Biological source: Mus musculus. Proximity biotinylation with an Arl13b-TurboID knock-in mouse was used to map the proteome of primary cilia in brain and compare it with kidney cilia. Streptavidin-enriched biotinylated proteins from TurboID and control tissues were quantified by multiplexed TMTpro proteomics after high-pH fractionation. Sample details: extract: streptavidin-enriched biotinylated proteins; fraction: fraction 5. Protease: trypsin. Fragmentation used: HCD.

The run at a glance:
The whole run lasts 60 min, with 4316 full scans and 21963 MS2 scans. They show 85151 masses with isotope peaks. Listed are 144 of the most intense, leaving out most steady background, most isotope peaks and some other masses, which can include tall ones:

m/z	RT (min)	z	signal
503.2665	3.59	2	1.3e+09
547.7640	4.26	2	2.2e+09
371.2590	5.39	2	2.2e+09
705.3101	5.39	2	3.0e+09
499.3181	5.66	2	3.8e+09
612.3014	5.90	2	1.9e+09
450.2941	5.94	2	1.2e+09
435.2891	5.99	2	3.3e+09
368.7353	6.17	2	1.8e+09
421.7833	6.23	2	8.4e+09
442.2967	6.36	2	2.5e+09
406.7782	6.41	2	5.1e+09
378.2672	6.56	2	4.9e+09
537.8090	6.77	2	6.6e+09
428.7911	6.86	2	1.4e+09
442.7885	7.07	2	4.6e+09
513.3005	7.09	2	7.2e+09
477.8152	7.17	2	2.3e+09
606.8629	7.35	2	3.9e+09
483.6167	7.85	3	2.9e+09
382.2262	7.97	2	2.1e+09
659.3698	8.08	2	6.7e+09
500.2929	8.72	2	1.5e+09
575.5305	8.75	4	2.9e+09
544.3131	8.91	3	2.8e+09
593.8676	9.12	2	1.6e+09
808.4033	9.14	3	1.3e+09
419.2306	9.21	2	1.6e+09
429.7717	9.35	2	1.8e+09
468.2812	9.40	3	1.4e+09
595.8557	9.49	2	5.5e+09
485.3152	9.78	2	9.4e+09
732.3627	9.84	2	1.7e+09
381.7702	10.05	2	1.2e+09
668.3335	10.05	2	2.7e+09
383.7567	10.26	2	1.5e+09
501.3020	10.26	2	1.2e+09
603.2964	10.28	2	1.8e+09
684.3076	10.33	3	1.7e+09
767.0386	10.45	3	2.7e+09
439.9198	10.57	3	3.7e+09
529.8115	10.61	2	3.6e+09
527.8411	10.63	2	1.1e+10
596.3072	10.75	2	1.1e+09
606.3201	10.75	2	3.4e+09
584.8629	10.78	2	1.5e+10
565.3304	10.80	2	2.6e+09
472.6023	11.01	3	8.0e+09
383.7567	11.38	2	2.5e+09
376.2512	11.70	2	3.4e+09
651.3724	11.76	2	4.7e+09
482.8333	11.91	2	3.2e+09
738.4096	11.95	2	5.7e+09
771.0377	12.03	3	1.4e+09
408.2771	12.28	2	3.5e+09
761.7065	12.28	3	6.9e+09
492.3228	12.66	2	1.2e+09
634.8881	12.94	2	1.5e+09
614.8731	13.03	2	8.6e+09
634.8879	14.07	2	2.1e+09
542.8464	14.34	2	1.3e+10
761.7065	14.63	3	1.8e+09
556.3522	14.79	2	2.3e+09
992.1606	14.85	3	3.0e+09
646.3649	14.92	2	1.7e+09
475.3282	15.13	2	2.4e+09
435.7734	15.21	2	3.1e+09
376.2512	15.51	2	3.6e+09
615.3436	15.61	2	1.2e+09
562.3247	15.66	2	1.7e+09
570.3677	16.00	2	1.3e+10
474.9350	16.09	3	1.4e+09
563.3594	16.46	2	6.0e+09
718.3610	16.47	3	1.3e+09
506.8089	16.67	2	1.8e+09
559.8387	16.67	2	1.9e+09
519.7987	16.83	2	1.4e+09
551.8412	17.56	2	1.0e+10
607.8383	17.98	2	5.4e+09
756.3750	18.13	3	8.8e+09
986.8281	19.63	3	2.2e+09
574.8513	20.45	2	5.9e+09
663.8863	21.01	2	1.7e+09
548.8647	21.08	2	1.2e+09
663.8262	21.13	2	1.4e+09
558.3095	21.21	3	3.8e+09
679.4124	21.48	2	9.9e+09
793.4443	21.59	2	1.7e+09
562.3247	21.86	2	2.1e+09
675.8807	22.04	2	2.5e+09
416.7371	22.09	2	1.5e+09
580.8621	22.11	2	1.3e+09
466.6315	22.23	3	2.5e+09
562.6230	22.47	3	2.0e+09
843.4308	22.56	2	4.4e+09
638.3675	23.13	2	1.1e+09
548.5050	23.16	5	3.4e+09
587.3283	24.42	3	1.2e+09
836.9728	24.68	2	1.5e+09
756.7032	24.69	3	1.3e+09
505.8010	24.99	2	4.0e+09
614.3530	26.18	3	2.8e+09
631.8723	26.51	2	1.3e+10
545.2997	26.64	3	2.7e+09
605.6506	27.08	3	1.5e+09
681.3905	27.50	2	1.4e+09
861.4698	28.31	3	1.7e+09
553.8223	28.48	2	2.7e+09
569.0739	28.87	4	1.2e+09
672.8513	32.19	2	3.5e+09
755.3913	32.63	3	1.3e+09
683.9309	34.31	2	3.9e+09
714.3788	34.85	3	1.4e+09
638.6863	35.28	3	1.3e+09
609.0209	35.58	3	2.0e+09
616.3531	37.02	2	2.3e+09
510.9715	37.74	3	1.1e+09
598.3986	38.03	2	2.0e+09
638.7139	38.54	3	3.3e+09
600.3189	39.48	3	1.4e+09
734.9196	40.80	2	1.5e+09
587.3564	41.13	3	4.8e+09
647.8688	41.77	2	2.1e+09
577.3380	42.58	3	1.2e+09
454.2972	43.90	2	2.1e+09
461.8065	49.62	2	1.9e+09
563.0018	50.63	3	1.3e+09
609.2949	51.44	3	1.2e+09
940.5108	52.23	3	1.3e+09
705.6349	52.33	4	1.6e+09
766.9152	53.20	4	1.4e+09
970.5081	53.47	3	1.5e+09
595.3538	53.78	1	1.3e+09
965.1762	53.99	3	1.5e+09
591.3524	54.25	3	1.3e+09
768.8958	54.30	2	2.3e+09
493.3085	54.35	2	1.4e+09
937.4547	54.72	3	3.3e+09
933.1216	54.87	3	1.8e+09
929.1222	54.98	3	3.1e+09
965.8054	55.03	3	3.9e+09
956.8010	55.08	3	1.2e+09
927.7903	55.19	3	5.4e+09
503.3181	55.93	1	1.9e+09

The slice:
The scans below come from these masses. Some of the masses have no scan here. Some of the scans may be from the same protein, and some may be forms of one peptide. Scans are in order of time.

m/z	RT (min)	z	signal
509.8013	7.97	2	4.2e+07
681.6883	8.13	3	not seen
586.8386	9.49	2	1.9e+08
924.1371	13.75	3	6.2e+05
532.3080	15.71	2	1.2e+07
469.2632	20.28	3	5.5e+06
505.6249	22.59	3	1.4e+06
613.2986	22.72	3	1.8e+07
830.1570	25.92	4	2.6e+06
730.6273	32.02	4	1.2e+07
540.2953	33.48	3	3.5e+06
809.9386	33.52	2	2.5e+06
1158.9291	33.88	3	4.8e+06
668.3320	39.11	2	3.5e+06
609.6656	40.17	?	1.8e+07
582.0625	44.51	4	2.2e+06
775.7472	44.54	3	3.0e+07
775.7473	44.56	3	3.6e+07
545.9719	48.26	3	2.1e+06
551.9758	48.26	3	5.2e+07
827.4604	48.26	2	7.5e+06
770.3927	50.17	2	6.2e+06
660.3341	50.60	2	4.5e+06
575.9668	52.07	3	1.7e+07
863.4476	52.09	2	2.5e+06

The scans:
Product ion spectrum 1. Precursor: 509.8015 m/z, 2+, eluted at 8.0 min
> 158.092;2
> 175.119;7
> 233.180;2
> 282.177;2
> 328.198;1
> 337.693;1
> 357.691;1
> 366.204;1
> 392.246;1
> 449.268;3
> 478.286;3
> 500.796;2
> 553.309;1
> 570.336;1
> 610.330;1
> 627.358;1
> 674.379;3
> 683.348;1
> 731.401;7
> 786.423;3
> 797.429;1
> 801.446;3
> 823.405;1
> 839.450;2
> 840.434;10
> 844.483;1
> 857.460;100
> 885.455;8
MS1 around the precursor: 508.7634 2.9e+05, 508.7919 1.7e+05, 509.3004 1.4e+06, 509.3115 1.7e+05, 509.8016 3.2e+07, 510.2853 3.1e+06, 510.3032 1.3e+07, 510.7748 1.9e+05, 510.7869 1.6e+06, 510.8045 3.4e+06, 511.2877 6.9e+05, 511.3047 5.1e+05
What each peak is: 158.09 -> y1-17, 175.12 -> y1, 328.20 -> y3-17, 392.25 -> b1, 449.27 -> b2, 500.80 -> precursor-18^2, 553.31 -> y5-17, 570.34 -> y5, 610.33 -> y6-17, 627.36 -> y6, 674.38 -> b4, 731.40 -> b5, 844.48 -> b6
Proposed peptides:
1. [TMTpro]-SGPQGIR	0.99
Protein: Collagen alpha-2(I) chain (Col1a2, Q01149)

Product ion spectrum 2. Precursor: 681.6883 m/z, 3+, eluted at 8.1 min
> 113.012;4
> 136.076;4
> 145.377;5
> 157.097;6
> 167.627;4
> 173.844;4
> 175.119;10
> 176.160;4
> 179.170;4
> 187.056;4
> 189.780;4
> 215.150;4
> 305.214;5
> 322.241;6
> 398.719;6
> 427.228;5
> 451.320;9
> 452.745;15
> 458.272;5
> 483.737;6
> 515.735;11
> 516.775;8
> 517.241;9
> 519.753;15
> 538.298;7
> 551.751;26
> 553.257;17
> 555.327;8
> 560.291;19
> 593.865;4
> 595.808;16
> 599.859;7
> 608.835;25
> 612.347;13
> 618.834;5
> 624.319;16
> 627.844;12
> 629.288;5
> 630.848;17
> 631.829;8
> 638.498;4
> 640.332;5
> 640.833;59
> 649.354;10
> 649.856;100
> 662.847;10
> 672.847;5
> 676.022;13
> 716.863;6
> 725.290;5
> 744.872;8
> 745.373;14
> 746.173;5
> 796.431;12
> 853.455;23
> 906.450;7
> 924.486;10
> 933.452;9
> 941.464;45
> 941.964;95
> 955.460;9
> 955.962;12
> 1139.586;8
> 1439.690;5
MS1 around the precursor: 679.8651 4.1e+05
What each peak is: 175.12 -> y1, 305.21 -> whole tag, 398.72 -> y8^2, 427.23 -> y9^2, 452.75 -> b6^2, 458.27 -> y4, 516.78 -> b8^2, 538.30 -> y5-17, 555.33 -> y5, 560.29 -> b9^2, 595.81 -> b10^2, 612.35 -> y6, 624.32 -> b11^2, 676.02 -> precursor-17^3, 744.87 -> b14^2, 745.37 -> b14^2 iso1, 796.43 -> y8, 853.46 -> y9, 924.49 -> y10, 1139.59 -> y13
Proposed peptides:
1. [TMTpro]-RGSP[Oxidation]GEAGSAGP[Oxidation]AGPP[Oxidation]GLR	0.65
2. another sequence or form	0.35
Protein: Collagen alpha-2(I) chain (Col1a2, Q01149), if the peptide is right

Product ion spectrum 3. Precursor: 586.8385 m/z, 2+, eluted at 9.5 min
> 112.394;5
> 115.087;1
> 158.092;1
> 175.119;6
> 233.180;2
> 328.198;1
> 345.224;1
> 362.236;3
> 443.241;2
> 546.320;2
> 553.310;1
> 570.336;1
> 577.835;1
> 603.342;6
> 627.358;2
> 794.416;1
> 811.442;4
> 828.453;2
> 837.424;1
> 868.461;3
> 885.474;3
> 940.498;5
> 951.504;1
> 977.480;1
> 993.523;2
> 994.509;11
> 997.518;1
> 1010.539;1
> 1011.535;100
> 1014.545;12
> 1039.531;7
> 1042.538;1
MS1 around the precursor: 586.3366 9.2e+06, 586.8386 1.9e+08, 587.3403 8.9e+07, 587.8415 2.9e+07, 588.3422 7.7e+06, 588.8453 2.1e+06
Relative to scan 1, the neutral mass is about 154.07 Da heavier. Shared peaks include scan 1's y1, y5 and y6. Shifted by that mass: scan 1's b1 to 546.32 (b3 here), b2 to 603.34 (b4 here), b4 to 828.45 (b6 here), b5 to 885.47 (b7 here).
What each peak is: 158.09 -> y1-17, 175.12 -> y1, 328.20 -> y3-17, 345.22 -> y3, 362.24 -> b1, 546.32 -> b3, 553.31 -> y5-17, 570.34 -> y5, 577.84 -> precursor-18^2, 603.34 -> b4, 627.36 -> y6, 794.42 -> y8-17, 811.44 -> y8, 828.45 -> b6, 885.47 -> b7
Proposed peptides:
1. [TMTpro]-GPSGPQGIR	0.99
Protein: Collagen alpha-2(I) chain (Col1a2, Q01149)

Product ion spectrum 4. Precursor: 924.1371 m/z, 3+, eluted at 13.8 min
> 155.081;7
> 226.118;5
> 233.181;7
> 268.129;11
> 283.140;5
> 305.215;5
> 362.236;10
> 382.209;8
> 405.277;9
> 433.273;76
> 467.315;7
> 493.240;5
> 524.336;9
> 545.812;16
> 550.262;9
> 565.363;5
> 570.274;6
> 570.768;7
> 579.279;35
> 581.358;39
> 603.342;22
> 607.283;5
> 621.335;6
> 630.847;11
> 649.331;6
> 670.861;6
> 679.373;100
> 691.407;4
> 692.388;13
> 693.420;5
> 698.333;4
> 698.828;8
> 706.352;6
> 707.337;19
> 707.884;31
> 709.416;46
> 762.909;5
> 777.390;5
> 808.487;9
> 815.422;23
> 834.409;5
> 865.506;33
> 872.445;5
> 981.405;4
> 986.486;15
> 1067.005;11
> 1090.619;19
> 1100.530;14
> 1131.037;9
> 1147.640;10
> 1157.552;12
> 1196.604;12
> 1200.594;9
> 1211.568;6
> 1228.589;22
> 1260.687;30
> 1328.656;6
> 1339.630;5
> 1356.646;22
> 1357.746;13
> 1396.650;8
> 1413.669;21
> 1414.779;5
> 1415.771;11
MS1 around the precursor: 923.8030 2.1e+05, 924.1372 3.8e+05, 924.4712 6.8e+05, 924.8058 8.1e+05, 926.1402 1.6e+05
What each peak is: no ion series assigned
Proposed peptides: unidentified

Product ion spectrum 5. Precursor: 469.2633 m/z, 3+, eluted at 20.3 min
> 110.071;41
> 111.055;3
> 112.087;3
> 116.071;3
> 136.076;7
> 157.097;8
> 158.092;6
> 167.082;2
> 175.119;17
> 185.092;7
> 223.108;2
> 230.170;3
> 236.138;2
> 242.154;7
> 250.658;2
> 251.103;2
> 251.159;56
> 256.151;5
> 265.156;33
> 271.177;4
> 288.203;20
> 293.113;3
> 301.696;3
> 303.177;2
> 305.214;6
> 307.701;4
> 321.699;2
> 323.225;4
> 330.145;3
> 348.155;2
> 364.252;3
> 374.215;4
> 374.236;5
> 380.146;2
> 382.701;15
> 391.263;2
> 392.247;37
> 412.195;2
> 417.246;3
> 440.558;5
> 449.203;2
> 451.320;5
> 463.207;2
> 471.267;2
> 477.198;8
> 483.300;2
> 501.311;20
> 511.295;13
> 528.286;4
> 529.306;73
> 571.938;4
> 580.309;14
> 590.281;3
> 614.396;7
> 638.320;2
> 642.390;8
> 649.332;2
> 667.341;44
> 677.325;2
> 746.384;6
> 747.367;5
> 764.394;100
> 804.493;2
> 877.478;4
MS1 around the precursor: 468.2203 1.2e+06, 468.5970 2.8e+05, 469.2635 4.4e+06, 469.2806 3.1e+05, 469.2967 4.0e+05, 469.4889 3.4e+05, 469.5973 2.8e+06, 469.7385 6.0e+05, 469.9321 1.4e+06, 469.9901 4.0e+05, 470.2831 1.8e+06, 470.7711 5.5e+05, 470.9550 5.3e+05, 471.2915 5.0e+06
What each peak is: 110.07 -> immonium H, 112.09 -> immonium R-17, 136.08 -> immonium Y, 157.10 -> int(PS-28), 158.09 -> y1-17, 167.08 -> int(PS-18), 175.12 -> y1, 185.09 -> int(PS), 223.11 -> int(SY-28), 251.10 -> int(SY), 256.15 -> b2-18^2, 265.16 -> b2^2, 271.18 -> y2-17, 288.20 -> y2, 293.11 -> int(YE), 305.21 -> whole tag, 321.70 -> b3^2, 330.15 -> int(PSY-18), 348.16 -> int(PSY), 364.25 -> a1, 380.15 -> int(SYE), 382.70 -> y6^2, 392.25 -> b1, 417.25 -> y3, 477.20 -> int(PSYE), 501.31 -> a2, 511.30 -> b2-18, 529.31 -> b2, 580.31 -> y4, 590.28 -> int(PSYEL), 614.40 -> a3, 642.39 -> b3, 649.33 -> y5-18, 667.34 -> y5, 746.38 -> y6-18, 747.37 -> y6-17, 764.39 -> y6, 877.48 -> y7
Proposed peptides:
1. [TMTpro]-SHLPSYELR	0.99
Protein: Acetyl-CoA carboxylase 1 (Acaca, Q5SWU9) (or a close relative)

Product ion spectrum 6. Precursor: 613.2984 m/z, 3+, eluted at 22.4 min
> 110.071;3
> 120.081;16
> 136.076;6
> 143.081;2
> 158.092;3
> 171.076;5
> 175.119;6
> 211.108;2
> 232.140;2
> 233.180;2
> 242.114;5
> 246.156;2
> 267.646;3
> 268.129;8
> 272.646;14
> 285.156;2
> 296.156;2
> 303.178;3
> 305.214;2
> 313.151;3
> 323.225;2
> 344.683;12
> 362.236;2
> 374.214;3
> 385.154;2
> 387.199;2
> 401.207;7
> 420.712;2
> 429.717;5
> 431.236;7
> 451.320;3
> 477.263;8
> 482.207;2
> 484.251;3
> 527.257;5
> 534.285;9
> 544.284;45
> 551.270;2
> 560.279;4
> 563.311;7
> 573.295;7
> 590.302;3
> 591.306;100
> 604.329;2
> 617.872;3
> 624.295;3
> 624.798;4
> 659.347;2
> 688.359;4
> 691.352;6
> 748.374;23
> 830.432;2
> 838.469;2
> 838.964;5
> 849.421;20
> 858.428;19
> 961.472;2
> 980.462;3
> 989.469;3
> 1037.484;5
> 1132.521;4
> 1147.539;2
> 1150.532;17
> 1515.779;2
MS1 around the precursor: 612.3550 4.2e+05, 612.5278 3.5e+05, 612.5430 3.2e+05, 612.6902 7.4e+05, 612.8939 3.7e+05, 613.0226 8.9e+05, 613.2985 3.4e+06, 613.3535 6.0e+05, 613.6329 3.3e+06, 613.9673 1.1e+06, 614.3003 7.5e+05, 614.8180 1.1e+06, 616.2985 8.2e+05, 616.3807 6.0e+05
What each peak is: 120.08 -> immonium F, 143.08 -> int(AA), 158.09 -> y1-17, 171.08 -> int(P[Oxidation]G), 175.12 -> y1, 211.11 -> int(PP[Oxidation]), 232.14 -> y2, 242.11 -> int(P[Oxidation]GA), 268.13 -> int(GPP[Oxidation]), 272.65 -> y6^2, 303.18 -> y3, 305.21 -> whole tag, 313.15 -> int(P[Oxidation]GAA), 362.24 -> b1, 374.21 -> y4, 431.24 -> y5, 477.26 -> b2, 527.26 -> y6-17, 534.29 -> b3, 544.28 -> y6, 563.31 -> a4, 573.30 -> b4-18, 591.31 -> b4, 624.30 -> y13^2, 624.80 -> y13^2 iso1, 688.36 -> b5, 691.35 -> y7, 748.37 -> y8, 830.43 -> a7, 849.42 -> y9, 858.43 -> b7, 961.47 -> a8, 980.46 -> y10, 989.47 -> b8, 1037.48 -> y11, 1132.52 -> y12-18, 1147.54 -> b10, 1150.53 -> y12
Proposed peptides:
1. [TMTpro]-GDGGPP[Oxidation]GMTGFP[Oxidation]GAAGR	0.90
Protein: Collagen alpha-2(I) chain (Col1a2, Q01149)

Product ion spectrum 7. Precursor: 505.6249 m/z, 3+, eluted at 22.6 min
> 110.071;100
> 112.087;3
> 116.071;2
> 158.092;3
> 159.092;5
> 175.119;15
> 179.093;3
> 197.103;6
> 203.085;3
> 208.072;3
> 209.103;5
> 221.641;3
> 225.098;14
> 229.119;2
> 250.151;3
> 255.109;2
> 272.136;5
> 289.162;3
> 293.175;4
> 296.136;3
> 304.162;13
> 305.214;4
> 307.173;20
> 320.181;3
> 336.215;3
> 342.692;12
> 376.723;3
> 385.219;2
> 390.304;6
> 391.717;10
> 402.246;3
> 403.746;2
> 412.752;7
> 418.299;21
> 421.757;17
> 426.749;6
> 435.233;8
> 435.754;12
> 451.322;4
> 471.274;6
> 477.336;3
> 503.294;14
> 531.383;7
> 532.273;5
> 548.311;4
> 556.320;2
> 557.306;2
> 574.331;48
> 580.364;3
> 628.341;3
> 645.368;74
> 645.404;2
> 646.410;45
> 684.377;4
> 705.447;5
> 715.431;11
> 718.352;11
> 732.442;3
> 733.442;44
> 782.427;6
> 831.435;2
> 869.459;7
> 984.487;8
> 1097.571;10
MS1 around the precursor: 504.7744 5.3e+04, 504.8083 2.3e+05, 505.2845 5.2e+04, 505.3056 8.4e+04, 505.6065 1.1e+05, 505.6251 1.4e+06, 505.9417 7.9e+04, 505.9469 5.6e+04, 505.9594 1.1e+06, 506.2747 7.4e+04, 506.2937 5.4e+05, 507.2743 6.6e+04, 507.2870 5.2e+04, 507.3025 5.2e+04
What each peak is: 110.07 -> immonium H, 112.09 -> immonium R-17, 158.09 -> y1-17, 175.12 -> y1, 197.10 -> int(SH-28), 209.10 -> int(HA), 225.10 -> int(SH), 229.12 -> int(LD), 272.14 -> y2-17, 289.16 -> y2, 296.14 -> int(SHA), 305.21 -> whole tag, 385.22 -> y3-17, 390.30 -> a1, 391.72 -> y7^2, 402.25 -> y3, 418.30 -> b1, 426.75 -> b5-18^2, 435.23 -> y8^2, 435.75 -> b5^2, 471.27 -> b6^2, 503.29 -> y4, 531.38 -> b2, 548.31 -> b8-18^2, 556.32 -> y5-18, 574.33 -> y5, 628.34 -> y6-17, 645.37 -> y6, 646.41 -> b3, 705.45 -> a4, 715.43 -> b4-18, 733.44 -> b4, 782.43 -> y7, 869.46 -> y8, 984.49 -> y9, 1097.57 -> y10
Proposed peptides:
1. [TMTpro]-ILDSHAATLNR	0.99
Protein: Acetyl-CoA carboxylase 1 (Acaca, Q5SWU9)

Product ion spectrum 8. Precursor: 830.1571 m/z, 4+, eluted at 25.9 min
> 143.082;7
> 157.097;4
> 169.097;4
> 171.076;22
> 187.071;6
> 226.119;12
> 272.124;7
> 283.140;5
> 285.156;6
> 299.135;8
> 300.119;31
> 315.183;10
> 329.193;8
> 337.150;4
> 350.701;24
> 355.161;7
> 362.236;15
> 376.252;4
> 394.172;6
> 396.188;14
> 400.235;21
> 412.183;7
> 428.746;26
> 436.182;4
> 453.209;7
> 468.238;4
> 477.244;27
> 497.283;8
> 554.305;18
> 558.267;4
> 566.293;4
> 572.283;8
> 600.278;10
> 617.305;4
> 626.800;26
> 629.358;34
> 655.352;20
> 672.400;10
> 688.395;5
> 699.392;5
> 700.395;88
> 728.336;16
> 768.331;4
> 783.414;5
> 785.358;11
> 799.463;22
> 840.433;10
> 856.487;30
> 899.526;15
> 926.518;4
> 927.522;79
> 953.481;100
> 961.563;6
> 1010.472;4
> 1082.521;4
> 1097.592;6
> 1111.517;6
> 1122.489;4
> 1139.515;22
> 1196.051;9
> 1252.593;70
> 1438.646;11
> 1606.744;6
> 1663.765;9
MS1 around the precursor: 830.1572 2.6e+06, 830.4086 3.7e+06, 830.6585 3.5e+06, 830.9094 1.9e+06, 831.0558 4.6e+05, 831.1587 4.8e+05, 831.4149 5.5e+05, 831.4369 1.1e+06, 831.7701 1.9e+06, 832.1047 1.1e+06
What each peak is: 143.08 -> int(P[Oxidation]G-28), 157.10 -> int(VG), 169.10 -> int(PA), 171.08 -> int(P[Oxidation]G), 187.07 -> int(GE), 226.12 -> int(PQ), 283.14 -> int(GPQ), 285.16 -> int(GAVG), 299.14 -> int(P[Oxidation]GQ), 300.12 -> int(GEP[Oxidation]), 329.19 -> y3, 355.16 -> int(PAGE), 362.24 -> b1, 396.19 -> int(P[Oxidation]GPQ), 453.21 -> int(P[Oxidation]GPQG), 468.24 -> y10-18^2, 477.24 -> y10^2, 497.28 -> y5, 554.31 -> y6, 558.27 -> int(PQGFQ), 600.28 -> int(P[Oxidation]GPQGF), 626.80 -> y13^2, 629.36 -> b4, 655.35 -> y7, 672.40 -> a5, 700.40 -> b5, 783.41 -> y8, 799.46 -> b6, 840.43 -> y9, 856.49 -> b7, 899.53 -> a8, 927.52 -> b8, 953.48 -> y10, 1082.52 -> y11, 1097.59 -> b10, 1196.05 -> y25^2, 1252.59 -> y13, 1438.65 -> y15, 1606.74 -> y17, 1663.77 -> y18
Proposed peptides:
1. [TMTpro]-GPP[Oxidation]GAVGAP[Oxidation]GPQGFQGPAGEP[Oxidation]GEP[Oxidation]GQTGPAGPR	0.70
2. another sequence or form	0.30
Protein: Collagen alpha-2(I) chain (Col1a2, Q01149), if the peptide is right

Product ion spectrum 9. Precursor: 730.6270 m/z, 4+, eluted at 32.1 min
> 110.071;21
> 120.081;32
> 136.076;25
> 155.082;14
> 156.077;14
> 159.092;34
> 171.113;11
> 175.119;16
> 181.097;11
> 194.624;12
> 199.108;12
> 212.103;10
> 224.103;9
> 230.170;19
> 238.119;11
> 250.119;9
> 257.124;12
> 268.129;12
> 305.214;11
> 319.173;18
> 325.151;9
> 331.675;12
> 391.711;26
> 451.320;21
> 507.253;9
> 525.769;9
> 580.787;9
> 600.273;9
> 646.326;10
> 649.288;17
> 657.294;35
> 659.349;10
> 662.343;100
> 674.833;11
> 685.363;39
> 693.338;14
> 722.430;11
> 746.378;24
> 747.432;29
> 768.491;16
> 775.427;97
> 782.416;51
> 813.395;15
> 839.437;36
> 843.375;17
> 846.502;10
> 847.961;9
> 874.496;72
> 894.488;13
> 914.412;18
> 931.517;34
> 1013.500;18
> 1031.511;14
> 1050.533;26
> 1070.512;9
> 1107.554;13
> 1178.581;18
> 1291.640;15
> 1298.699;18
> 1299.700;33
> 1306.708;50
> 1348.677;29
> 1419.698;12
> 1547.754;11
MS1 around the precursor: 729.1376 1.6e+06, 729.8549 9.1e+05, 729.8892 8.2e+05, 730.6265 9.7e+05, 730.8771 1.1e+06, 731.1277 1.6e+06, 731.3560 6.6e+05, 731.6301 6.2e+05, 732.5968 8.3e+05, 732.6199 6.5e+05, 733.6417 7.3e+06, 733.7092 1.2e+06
What each peak is: 155.08 -> int(GP), 171.11 -> int(GI), 175.12 -> y1, 181.10 -> int(PT-18), 199.11 -> int(PT), 212.10 -> int(PN), 257.12 -> int(GAAG), 268.13 -> int(GPP[Oxidation]), 305.21 -> whole tag, 319.17 -> y3, 325.15 -> int(GPP[Oxidation]G), 391.71 -> y8^2, 525.77 -> y11^2, 646.33 -> y14^2, 662.34 -> b4, 674.83 -> y15^2, 685.36 -> y7, 747.43 -> a5, 775.43 -> b5, 782.42 -> y8, 839.44 -> y9, 846.50 -> a6, 874.50 -> b6, 931.52 -> b7, 1050.53 -> y11, 1107.55 -> y12, 1291.64 -> y14, 1419.70 -> y16, 1547.75 -> y18
Proposed peptides:
1. [TMTpro]-GENGIVGPTGSVGAAGPSGPNGPP[Oxidation]GPVGSR	0.65
2. another sequence or form	0.35
Protein: Collagen alpha-2(I) chain (Col1a2, Q01149), if the peptide is right

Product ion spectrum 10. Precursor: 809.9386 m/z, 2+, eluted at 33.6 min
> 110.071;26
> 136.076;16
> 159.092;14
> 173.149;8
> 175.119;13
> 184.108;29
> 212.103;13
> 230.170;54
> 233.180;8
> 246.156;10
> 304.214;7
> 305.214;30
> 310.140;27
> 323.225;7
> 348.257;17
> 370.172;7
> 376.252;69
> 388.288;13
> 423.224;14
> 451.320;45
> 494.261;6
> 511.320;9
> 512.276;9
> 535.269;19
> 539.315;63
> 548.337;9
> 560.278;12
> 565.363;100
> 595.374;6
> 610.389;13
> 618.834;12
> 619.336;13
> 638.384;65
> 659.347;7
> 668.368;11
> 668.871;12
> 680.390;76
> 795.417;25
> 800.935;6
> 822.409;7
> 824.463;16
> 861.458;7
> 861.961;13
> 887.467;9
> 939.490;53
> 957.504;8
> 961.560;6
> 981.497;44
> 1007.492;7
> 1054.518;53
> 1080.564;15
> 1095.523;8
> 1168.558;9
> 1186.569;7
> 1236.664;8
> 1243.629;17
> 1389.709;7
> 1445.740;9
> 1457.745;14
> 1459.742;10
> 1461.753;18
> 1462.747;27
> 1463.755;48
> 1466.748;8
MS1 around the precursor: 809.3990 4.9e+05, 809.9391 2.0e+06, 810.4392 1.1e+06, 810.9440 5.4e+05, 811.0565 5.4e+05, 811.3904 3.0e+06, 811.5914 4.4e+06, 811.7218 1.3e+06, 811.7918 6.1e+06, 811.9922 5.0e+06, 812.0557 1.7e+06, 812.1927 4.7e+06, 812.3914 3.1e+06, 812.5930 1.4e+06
What each peak is: 136.08 -> immonium Y, 159.09 -> immonium W, 305.21 -> whole tag, 348.26 -> a1, 376.25 -> b1, 451.32 -> y1, 511.32 -> a2, 539.32 -> b2, 548.34 -> y2-17, 565.36 -> y2, 610.39 -> a3, 638.38 -> b3, 680.39 -> y3, 795.42 -> y4, 800.94 -> precursor-18^2, 824.46 -> b4, 939.49 -> b5, 981.50 -> y5, 1054.52 -> b6, 1080.56 -> y6, 1168.56 -> b7, 1243.63 -> y7
Proposed peptides:
1. [TMTpro]-AYVWDN[Deamidated]NK[TMTpro]	0.99
Protein: Acetyl-CoA carboxylase 1 (Acaca, Q5SWU9)

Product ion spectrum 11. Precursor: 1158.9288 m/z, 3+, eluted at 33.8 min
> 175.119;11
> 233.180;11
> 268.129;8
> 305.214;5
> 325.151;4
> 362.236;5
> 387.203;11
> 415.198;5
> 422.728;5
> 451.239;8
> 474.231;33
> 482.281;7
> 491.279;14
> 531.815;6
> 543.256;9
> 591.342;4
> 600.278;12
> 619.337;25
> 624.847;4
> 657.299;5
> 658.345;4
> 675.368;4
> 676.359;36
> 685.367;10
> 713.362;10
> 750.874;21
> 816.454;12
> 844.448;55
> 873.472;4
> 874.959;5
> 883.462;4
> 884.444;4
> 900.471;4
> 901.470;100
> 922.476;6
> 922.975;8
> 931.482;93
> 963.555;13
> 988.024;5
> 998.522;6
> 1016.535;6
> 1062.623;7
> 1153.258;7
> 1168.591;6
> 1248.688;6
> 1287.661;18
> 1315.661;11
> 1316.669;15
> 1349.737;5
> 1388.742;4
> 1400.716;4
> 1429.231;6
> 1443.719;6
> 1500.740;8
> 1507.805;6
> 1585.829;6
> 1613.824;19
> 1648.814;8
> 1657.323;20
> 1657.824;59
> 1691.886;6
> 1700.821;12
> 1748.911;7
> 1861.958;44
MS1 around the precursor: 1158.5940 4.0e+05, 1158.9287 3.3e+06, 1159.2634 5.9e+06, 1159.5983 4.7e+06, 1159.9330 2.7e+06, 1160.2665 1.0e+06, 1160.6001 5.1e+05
What each peak is: 175.12 -> y1, 268.13 -> int(GPP[Oxidation]), 305.21 -> whole tag, 325.15 -> int(GPP[Oxidation]G), 362.24 -> b1, 415.20 -> int(PP[Oxidation]GF), 474.23 -> y4, 482.28 -> y6^2, 491.28 -> b2, 531.82 -> y7^2, 543.26 -> int(PP[Oxidation]GFQ), 591.34 -> a3, 600.28 -> int(PP[Oxidation]GFQG), 619.34 -> b3, 624.85 -> y9^2, 658.35 -> b4-18, 675.37 -> y10^2, 676.36 -> b4, 816.45 -> a6, 844.45 -> b6, 873.47 -> a7, 874.96 -> y15^2, 883.46 -> b7-18, 884.44 -> b7-17, 901.47 -> b7, 922.48 -> y16-18^2, 922.98 -> y16-17^2, 931.48 -> y16^2, 963.56 -> y6, 988.02 -> y17^2, 998.52 -> b8, 1016.54 -> y18^2, 1062.62 -> y7, 1153.26 -> precursor-17^3, 1168.59 -> b10, 1248.69 -> y9, 1287.66 -> y23^2, 1315.66 -> b11, 1316.67 -> b11 iso1, 1349.74 -> y10, 1443.72 -> b12, 1500.74 -> b13, 1507.81 -> y12, 1585.83 -> a14, 1613.82 -> b14, 1691.89 -> y14, 1748.91 -> y15, 1861.96 -> y16
Proposed peptides:
1. [TMTpro]-GEQGPAGPP[Oxidation]GFQGLP[Oxidation]GPSGTTGEVGK[TMTpro]P[Oxidation]GER	0.75
2. another sequence or form	0.25
Protein: Collagen alpha-2(I) chain (Col1a2, Q01149), if the peptide is right

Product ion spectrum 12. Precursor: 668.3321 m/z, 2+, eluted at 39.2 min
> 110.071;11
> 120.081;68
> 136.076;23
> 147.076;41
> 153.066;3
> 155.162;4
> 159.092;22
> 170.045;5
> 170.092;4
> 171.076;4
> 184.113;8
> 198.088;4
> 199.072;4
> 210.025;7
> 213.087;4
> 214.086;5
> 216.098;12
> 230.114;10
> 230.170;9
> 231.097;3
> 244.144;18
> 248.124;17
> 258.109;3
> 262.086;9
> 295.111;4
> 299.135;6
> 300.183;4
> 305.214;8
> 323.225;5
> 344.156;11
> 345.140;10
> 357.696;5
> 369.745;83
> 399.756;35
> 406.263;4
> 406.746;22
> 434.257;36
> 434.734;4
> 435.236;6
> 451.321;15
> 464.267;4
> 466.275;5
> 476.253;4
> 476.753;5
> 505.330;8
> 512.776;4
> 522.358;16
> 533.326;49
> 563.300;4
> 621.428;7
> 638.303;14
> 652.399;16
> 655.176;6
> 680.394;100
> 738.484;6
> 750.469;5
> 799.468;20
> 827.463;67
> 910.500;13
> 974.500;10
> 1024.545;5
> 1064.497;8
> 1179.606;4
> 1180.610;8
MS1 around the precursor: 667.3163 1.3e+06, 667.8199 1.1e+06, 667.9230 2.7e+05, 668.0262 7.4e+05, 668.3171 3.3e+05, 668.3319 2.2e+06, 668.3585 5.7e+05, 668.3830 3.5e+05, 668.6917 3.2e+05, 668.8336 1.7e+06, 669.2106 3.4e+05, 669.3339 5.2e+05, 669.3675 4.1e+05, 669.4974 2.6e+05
What each peak is: 120.08 -> immonium F, 147.08 -> y1, 198.09 -> int(NT-18), 216.10 -> int(NT), 230.11 -> y2-18, 231.10 -> y2-17, 248.12 -> y2, 262.09 -> int(M[Oxidation]N), 295.11 -> int(FM[Oxidation]), 305.21 -> whole tag, 344.16 -> y3-18, 345.14 -> y3-17, 406.26 -> a1, 434.26 -> b1, 505.33 -> a2, 533.33 -> b2, 652.40 -> a3, 680.39 -> b3, 799.47 -> a4, 827.46 -> b4, 910.50 -> b5-64, 974.50 -> b5, 1024.55 -> b6-64
Proposed peptides:
1. [TMTpro]-EVFFM[Oxidation]NTQ	0.99
Protein: Acetyl-CoA carboxylase 1 (Acaca, Q5SWU9) (or a close relative)

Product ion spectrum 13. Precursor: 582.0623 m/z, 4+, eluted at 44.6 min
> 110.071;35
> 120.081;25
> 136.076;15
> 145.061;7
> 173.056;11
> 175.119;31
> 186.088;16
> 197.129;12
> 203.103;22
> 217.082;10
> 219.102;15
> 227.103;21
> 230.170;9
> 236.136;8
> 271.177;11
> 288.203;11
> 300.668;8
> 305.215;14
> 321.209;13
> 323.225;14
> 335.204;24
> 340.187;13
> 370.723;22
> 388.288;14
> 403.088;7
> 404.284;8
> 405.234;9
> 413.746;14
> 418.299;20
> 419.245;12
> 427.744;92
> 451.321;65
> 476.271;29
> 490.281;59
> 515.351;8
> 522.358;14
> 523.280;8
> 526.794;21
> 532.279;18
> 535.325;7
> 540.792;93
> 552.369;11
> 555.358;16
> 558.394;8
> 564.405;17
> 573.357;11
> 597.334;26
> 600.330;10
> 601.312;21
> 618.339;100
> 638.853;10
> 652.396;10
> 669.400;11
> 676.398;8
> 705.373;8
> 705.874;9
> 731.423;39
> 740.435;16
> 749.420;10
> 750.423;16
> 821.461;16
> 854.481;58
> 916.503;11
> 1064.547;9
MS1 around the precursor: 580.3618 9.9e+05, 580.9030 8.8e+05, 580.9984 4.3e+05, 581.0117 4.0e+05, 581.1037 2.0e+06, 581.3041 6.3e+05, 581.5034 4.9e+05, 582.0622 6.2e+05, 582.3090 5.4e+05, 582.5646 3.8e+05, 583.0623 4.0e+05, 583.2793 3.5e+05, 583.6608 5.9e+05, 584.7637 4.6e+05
What each peak is: 110.07 -> immonium H, 145.06 -> int(DG-28), 173.06 -> int(DG), 175.12 -> y1, 186.09 -> int(NA), 217.08 -> int(TD), 227.10 -> int(PE), 271.18 -> y2-17, 288.20 -> y2, 305.22 -> whole tag, 335.20 -> b3^2, 340.19 -> int(PEL), 370.72 -> b4^2, 418.30 -> b1, 419.25 -> y3, 427.74 -> b5^2, 476.27 -> b6^2, 490.28 -> y4, 532.28 -> b7-17^2, 540.79 -> b7^2, 555.36 -> b2, 597.33 -> b8^2, 601.31 -> y5-17, 618.34 -> y5, 638.85 -> b9-18^2, 669.40 -> b3, 705.37 -> b10^2, 705.87 -> b10^2 iso1, 731.42 -> y6, 740.44 -> b4, 854.48 -> b5, 916.50 -> y8
Proposed peptides:
1. [TMTpro]-IHNANPELTDGQIQAMLR	0.99
Protein: Acetyl-CoA carboxylase 1 (Acaca, Q5SWU9)

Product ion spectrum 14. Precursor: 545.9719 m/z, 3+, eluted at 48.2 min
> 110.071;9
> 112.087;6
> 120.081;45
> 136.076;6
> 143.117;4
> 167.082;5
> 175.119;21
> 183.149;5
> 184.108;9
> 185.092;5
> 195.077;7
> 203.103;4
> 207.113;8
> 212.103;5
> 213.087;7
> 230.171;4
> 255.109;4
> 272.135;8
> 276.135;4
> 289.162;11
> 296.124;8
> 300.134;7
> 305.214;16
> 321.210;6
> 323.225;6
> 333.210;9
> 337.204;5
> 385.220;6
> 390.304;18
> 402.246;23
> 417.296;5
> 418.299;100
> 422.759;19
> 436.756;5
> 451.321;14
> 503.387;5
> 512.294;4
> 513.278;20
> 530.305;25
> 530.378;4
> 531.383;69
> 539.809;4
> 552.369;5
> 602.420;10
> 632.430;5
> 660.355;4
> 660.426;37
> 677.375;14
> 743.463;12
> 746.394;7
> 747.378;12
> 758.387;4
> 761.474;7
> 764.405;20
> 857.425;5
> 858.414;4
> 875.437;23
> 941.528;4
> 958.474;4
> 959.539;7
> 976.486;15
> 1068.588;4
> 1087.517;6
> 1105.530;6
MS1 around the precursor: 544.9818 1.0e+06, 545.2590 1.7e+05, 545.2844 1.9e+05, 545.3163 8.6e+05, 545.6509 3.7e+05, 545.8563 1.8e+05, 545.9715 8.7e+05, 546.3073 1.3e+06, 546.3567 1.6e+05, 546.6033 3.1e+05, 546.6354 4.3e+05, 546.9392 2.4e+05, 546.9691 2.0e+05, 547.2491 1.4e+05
What each peak is: 112.09 -> immonium R-17, 120.08 -> immonium F, 175.12 -> y1, 185.09 -> int(TE[Dehydrated]-28), 195.08 -> int(TE[Dehydrated]-18), 213.09 -> int(TE[Dehydrated]), 272.14 -> y2-17, 276.14 -> int(FQ), 289.16 -> y2, 305.21 -> whole tag, 385.22 -> y3-17, 390.30 -> a1, 402.25 -> y3, 418.30 -> b1, 503.39 -> a2, 512.29 -> y4-18, 513.28 -> y4-17, 530.31 -> y4, 531.38 -> b2, 632.43 -> a3, 660.43 -> b3, 677.38 -> y5, 743.46 -> b4-18, 746.39 -> y6-18, 747.38 -> y6-17, 761.47 -> b4, 764.41 -> y6, 857.43 -> y7-18, 858.41 -> y7-17, 875.44 -> y7, 941.53 -> b6-18, 958.47 -> y8-18, 959.54 -> b6, 976.49 -> y8, 1087.52 -> y9-18, 1105.53 -> y9
Proposed peptides:
1. [TMTpro]-LLETE[Dehydrated]SFQLNR	0.90
Protein: Acetyl-CoA carboxylase 1 (Acaca, Q5SWU9)

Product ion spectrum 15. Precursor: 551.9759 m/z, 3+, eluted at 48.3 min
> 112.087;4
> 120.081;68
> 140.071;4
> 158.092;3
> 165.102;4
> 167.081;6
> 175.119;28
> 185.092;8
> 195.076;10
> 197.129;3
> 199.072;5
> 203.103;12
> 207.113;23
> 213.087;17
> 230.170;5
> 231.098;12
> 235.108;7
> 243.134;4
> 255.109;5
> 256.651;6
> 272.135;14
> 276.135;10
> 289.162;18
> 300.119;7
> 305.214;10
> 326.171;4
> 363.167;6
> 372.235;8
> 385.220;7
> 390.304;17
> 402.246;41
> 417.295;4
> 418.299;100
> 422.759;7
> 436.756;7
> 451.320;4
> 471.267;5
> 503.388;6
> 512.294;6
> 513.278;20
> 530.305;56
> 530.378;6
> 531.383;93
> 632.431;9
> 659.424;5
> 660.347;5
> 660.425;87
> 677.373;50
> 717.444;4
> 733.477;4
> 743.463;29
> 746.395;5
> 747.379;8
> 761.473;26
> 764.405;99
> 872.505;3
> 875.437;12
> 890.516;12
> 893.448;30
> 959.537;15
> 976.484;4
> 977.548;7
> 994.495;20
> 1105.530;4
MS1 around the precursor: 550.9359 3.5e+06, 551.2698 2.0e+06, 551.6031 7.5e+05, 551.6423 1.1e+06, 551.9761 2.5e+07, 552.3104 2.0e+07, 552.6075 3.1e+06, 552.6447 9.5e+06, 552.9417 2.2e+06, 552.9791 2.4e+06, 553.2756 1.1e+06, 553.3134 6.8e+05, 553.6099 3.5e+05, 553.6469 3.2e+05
Relative to scan 14, the neutral mass is about 18.01 Da heavier. Shared peaks include that scan's b3, b4, y1, y2, y3, y4, y5 and y6. Shifted by that mass: that scan's b6 to 977.55, y7 to 893.45, y8 to 994.50.
What each peak is: 112.09 -> immonium R-17, 120.08 -> immonium F, 158.09 -> y1-17, 175.12 -> y1, 203.10 -> int(ET-28), 207.11 -> int(SF-28), 213.09 -> int(ET-18), 231.10 -> int(ET), 235.11 -> int(SF), 243.13 -> int(LE), 272.14 -> y2-17, 276.14 -> int(FQ), 289.16 -> y2, 305.21 -> whole tag, 363.17 -> int(SFQ), 385.22 -> y3-17, 390.30 -> a1, 402.25 -> y3, 418.30 -> b1, 503.39 -> a2, 512.29 -> y4-18, 513.28 -> y4-17, 530.31 -> y4, 531.38 -> b2, 632.43 -> a3, 660.35 -> y5-17, 660.43 -> b3, 677.37 -> y5, 733.48 -> a4, 743.46 -> b4-18, 746.40 -> y6-18, 747.38 -> y6-17, 761.47 -> b4, 764.41 -> y6, 872.51 -> b5-18, 875.44 -> y7-18, 890.52 -> b5, 893.45 -> y7, 959.54 -> b6-18, 976.48 -> y8-18, 977.55 -> b6, 994.50 -> y8, 1105.53 -> y9-18
Proposed peptides:
1. [TMTpro]-LLETESFQLNR	0.99
Protein: Acetyl-CoA carboxylase 1 (Acaca, Q5SWU9)

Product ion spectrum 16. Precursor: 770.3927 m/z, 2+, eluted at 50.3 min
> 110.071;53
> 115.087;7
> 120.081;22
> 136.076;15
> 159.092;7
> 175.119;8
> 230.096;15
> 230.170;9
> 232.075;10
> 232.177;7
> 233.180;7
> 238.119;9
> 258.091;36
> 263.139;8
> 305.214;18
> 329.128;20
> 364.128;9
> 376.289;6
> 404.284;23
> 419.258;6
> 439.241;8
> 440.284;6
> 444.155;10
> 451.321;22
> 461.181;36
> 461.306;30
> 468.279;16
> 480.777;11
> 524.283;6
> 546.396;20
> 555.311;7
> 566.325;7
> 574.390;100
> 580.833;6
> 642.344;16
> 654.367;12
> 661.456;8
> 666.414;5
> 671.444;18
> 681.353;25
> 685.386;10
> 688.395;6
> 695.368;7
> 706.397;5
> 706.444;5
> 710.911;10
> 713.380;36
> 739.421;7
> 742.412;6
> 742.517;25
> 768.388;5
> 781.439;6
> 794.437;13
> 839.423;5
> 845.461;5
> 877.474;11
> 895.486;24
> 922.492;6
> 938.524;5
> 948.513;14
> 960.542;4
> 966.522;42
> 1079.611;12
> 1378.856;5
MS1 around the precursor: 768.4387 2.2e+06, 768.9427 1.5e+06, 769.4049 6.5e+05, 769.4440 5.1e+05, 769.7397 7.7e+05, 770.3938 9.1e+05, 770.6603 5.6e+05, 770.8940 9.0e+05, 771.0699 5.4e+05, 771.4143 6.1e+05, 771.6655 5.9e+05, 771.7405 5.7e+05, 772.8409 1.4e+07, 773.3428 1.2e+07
What each peak is: 120.08 -> immonium F, 305.21 -> whole tag, 329.13 -> int(PC[Carbamidomethyl]A), 364.13 -> y3, 419.26 -> b1, 444.16 -> y4-17, 461.18 -> y4, 566.33 -> b2, 681.35 -> b3, 794.44 -> b4, 877.47 -> b5-18, 895.49 -> b5, 938.52 -> a6, 948.51 -> b6-18, 966.52 -> b6, 1079.61 -> b7
Proposed peptides:
1. [TMTpro]-NFDLTAIPC[Carbamidomethyl]AN	0.99
Protein: Acetyl-CoA carboxylase 1 (Acaca, Q5SWU9)

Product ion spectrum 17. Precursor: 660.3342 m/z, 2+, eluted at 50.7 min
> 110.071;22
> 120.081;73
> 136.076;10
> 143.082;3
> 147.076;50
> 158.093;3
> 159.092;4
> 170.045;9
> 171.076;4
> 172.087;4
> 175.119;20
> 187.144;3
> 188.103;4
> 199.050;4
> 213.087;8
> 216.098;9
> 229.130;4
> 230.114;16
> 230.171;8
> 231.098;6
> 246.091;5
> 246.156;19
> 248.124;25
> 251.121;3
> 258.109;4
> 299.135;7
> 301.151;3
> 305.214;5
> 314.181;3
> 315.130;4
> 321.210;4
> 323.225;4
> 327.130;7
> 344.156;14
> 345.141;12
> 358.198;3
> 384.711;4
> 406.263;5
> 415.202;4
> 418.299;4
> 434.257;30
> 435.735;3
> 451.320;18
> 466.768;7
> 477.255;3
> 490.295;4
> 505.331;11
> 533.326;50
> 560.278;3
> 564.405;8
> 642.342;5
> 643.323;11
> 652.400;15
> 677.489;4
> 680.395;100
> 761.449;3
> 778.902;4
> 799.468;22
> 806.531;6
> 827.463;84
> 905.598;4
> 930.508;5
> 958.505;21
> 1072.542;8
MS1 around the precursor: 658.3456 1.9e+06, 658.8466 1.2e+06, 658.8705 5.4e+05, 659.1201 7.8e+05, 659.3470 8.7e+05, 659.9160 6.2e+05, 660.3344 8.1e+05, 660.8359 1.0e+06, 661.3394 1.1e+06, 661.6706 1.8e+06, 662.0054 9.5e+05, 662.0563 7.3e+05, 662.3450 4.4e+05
Relative to scan 12, the neutral mass is about 16.00 Da lighter. Shared peaks include scan 12's b1, b2, b3, b4, y1 and y2. Shifted by that mass: scan 12's b5 to 958.51.
What each peak is: 120.08 -> immonium F, 147.08 -> y1, 188.10 -> int(NT-28), 216.10 -> int(NT), 230.11 -> y2-18, 231.10 -> y2-17, 246.09 -> int(MN), 248.12 -> y2, 305.21 -> whole tag, 344.16 -> y3-18, 345.14 -> y3-17, 406.26 -> a1, 434.26 -> b1, 505.33 -> a2, 533.33 -> b2, 652.40 -> a3, 680.40 -> b3, 799.47 -> a4, 827.46 -> b4, 930.51 -> a5, 958.51 -> b5, 1072.54 -> b6
Proposed peptides:
1. [TMTpro]-EVFFMNTQ	0.99
Protein: Acetyl-CoA carboxylase 1 (Acaca, Q5SWU9) (or a close relative)

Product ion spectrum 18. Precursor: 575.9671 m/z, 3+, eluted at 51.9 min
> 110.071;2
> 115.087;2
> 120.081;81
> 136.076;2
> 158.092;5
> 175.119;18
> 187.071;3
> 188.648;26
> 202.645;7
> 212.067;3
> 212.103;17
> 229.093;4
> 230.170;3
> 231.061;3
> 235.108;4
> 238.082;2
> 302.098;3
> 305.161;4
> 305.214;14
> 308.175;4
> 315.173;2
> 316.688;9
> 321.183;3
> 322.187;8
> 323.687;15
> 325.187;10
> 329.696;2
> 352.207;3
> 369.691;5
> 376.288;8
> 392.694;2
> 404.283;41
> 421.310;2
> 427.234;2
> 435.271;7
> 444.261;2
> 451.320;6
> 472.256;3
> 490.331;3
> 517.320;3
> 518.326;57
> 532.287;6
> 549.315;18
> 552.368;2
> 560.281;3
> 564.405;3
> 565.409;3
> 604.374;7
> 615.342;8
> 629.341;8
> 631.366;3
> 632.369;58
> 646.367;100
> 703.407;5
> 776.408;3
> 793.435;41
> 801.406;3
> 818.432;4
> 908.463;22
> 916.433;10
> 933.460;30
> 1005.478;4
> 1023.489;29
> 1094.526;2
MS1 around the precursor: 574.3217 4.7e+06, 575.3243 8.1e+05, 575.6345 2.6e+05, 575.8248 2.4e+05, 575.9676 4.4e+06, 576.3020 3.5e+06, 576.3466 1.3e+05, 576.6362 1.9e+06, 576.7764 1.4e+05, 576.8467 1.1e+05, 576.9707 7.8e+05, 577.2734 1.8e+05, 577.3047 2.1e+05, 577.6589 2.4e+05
What each peak is: 120.08 -> immonium F, 158.09 -> y1-17, 175.12 -> y1, 187.07 -> int(AD), 212.10 -> int(PN), 229.09 -> int(NN), 231.06 -> int(DD), 302.10 -> int(ADD), 305.16 -> y2-17, 305.21 -> whole tag, 315.17 -> y5-17^2, 322.19 -> y2, 323.69 -> y5^2, 325.19 -> int(PNL), 376.29 -> a1, 404.28 -> b1, 435.27 -> y3, 472.26 -> int(FPNL), 490.33 -> a2, 518.33 -> b2, 532.29 -> y4-17, 549.32 -> y4, 604.37 -> a3, 615.34 -> b3-17, 629.34 -> y5-17, 632.37 -> b3, 646.37 -> y5, 703.41 -> b4, 776.41 -> y6-17, 793.44 -> y6, 801.41 -> b5-17, 818.43 -> b5, 908.46 -> y7, 916.43 -> b6-17, 933.46 -> b6, 1005.48 -> y8-18, 1023.49 -> y8, 1094.53 -> y9
Proposed peptides:
1. [TMTpro]-VNNADDFPNLFR	0.99
Protein: Acetyl-CoA carboxylase 1 (Acaca, Q5SWU9)

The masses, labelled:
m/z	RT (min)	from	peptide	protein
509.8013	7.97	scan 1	[TMTpro]-SGPQGIR	Col1a2
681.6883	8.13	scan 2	[TMTpro]-RGSP[Oxidation]GEAGSAGP[Oxidation]AGPP[Oxidation]GLR (uncertain)	Col1a2, if the peptide is right
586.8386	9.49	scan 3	[TMTpro]-GPSGPQGIR	Col1a2
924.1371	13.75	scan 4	unknown	-
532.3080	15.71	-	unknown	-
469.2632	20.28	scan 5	[TMTpro]-SHLPSYELR	Acaca (or a close relative)
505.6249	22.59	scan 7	[TMTpro]-ILDSHAATLNR	Acaca
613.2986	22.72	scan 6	[TMTpro]-GDGGPP[Oxidation]GMTGFP[Oxidation]GAAGR	Col1a2
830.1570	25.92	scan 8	[TMTpro]-GPP[Oxidation]GAVGAP[Oxidation]GPQGFQGPAGEP[Oxidation]GEP[Oxidation]GQTGPAGPR (uncertain)	Col1a2, if the peptide is right
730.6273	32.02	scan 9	[TMTpro]-GENGIVGPTGSVGAAGPSGPNGPP[Oxidation]GPVGSR (uncertain)	Col1a2, if the peptide is right
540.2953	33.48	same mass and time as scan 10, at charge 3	[TMTpro]-AYVWDN[Deamidated]NK[TMTpro]	Acaca
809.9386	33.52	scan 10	[TMTpro]-AYVWDN[Deamidated]NK[TMTpro]	Acaca
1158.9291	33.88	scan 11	[TMTpro]-GEQGPAGPP[Oxidation]GFQGLP[Oxidation]GPSGTTGEVGK[TMTpro]P[Oxidation]GER (uncertain)	Col1a2, if the peptide is right
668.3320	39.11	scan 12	[TMTpro]-EVFFM[Oxidation]NTQ	Acaca (or a close relative)
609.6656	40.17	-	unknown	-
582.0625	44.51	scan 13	[TMTpro]-IHNANPELTDGQIQAMLR	Acaca
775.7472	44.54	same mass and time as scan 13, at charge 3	[TMTpro]-IHNANPELTDGQIQAMLR	Acaca
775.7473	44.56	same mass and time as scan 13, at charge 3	[TMTpro]-IHNANPELTDGQIQAMLR	Acaca
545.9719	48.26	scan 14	[TMTpro]-LLETE[Dehydrated]SFQLNR	Acaca
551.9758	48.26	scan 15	[TMTpro]-LLETESFQLNR	Acaca
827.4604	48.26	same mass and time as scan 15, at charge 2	[TMTpro]-LLETESFQLNR	Acaca
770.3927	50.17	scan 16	[TMTpro]-NFDLTAIPC[Carbamidomethyl]AN	Acaca
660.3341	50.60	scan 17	[TMTpro]-EVFFMNTQ	Acaca (or a close relative)
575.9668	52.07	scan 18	[TMTpro]-VNNADDFPNLFR	Acaca
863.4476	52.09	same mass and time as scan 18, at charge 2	[TMTpro]-VNNADDFPNLFR	Acaca

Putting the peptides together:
- Scans 1, 3 and 6: 3 peptides of Collagen alpha-2(I) chain (Col1a2, Q01149). These scans cover residues 784-800 and 1003-1011 of its 1372 residues. Scans 2, 8, 9 and 11 may belong here too.
- Scans 5, 7, 10, 12, 13, 14, 15, 16, 17 and 18: 8 peptides of Acetyl-CoA carboxylase 1 (Acaca, Q5SWU9). These scans cover residues 323-334, 596-606, 943-953, 958-965, 1087-1095, 1387-1397, 2231-2248 and 2260-2267 of its 2345 residues. 2 of the peptides could also come from a close relative.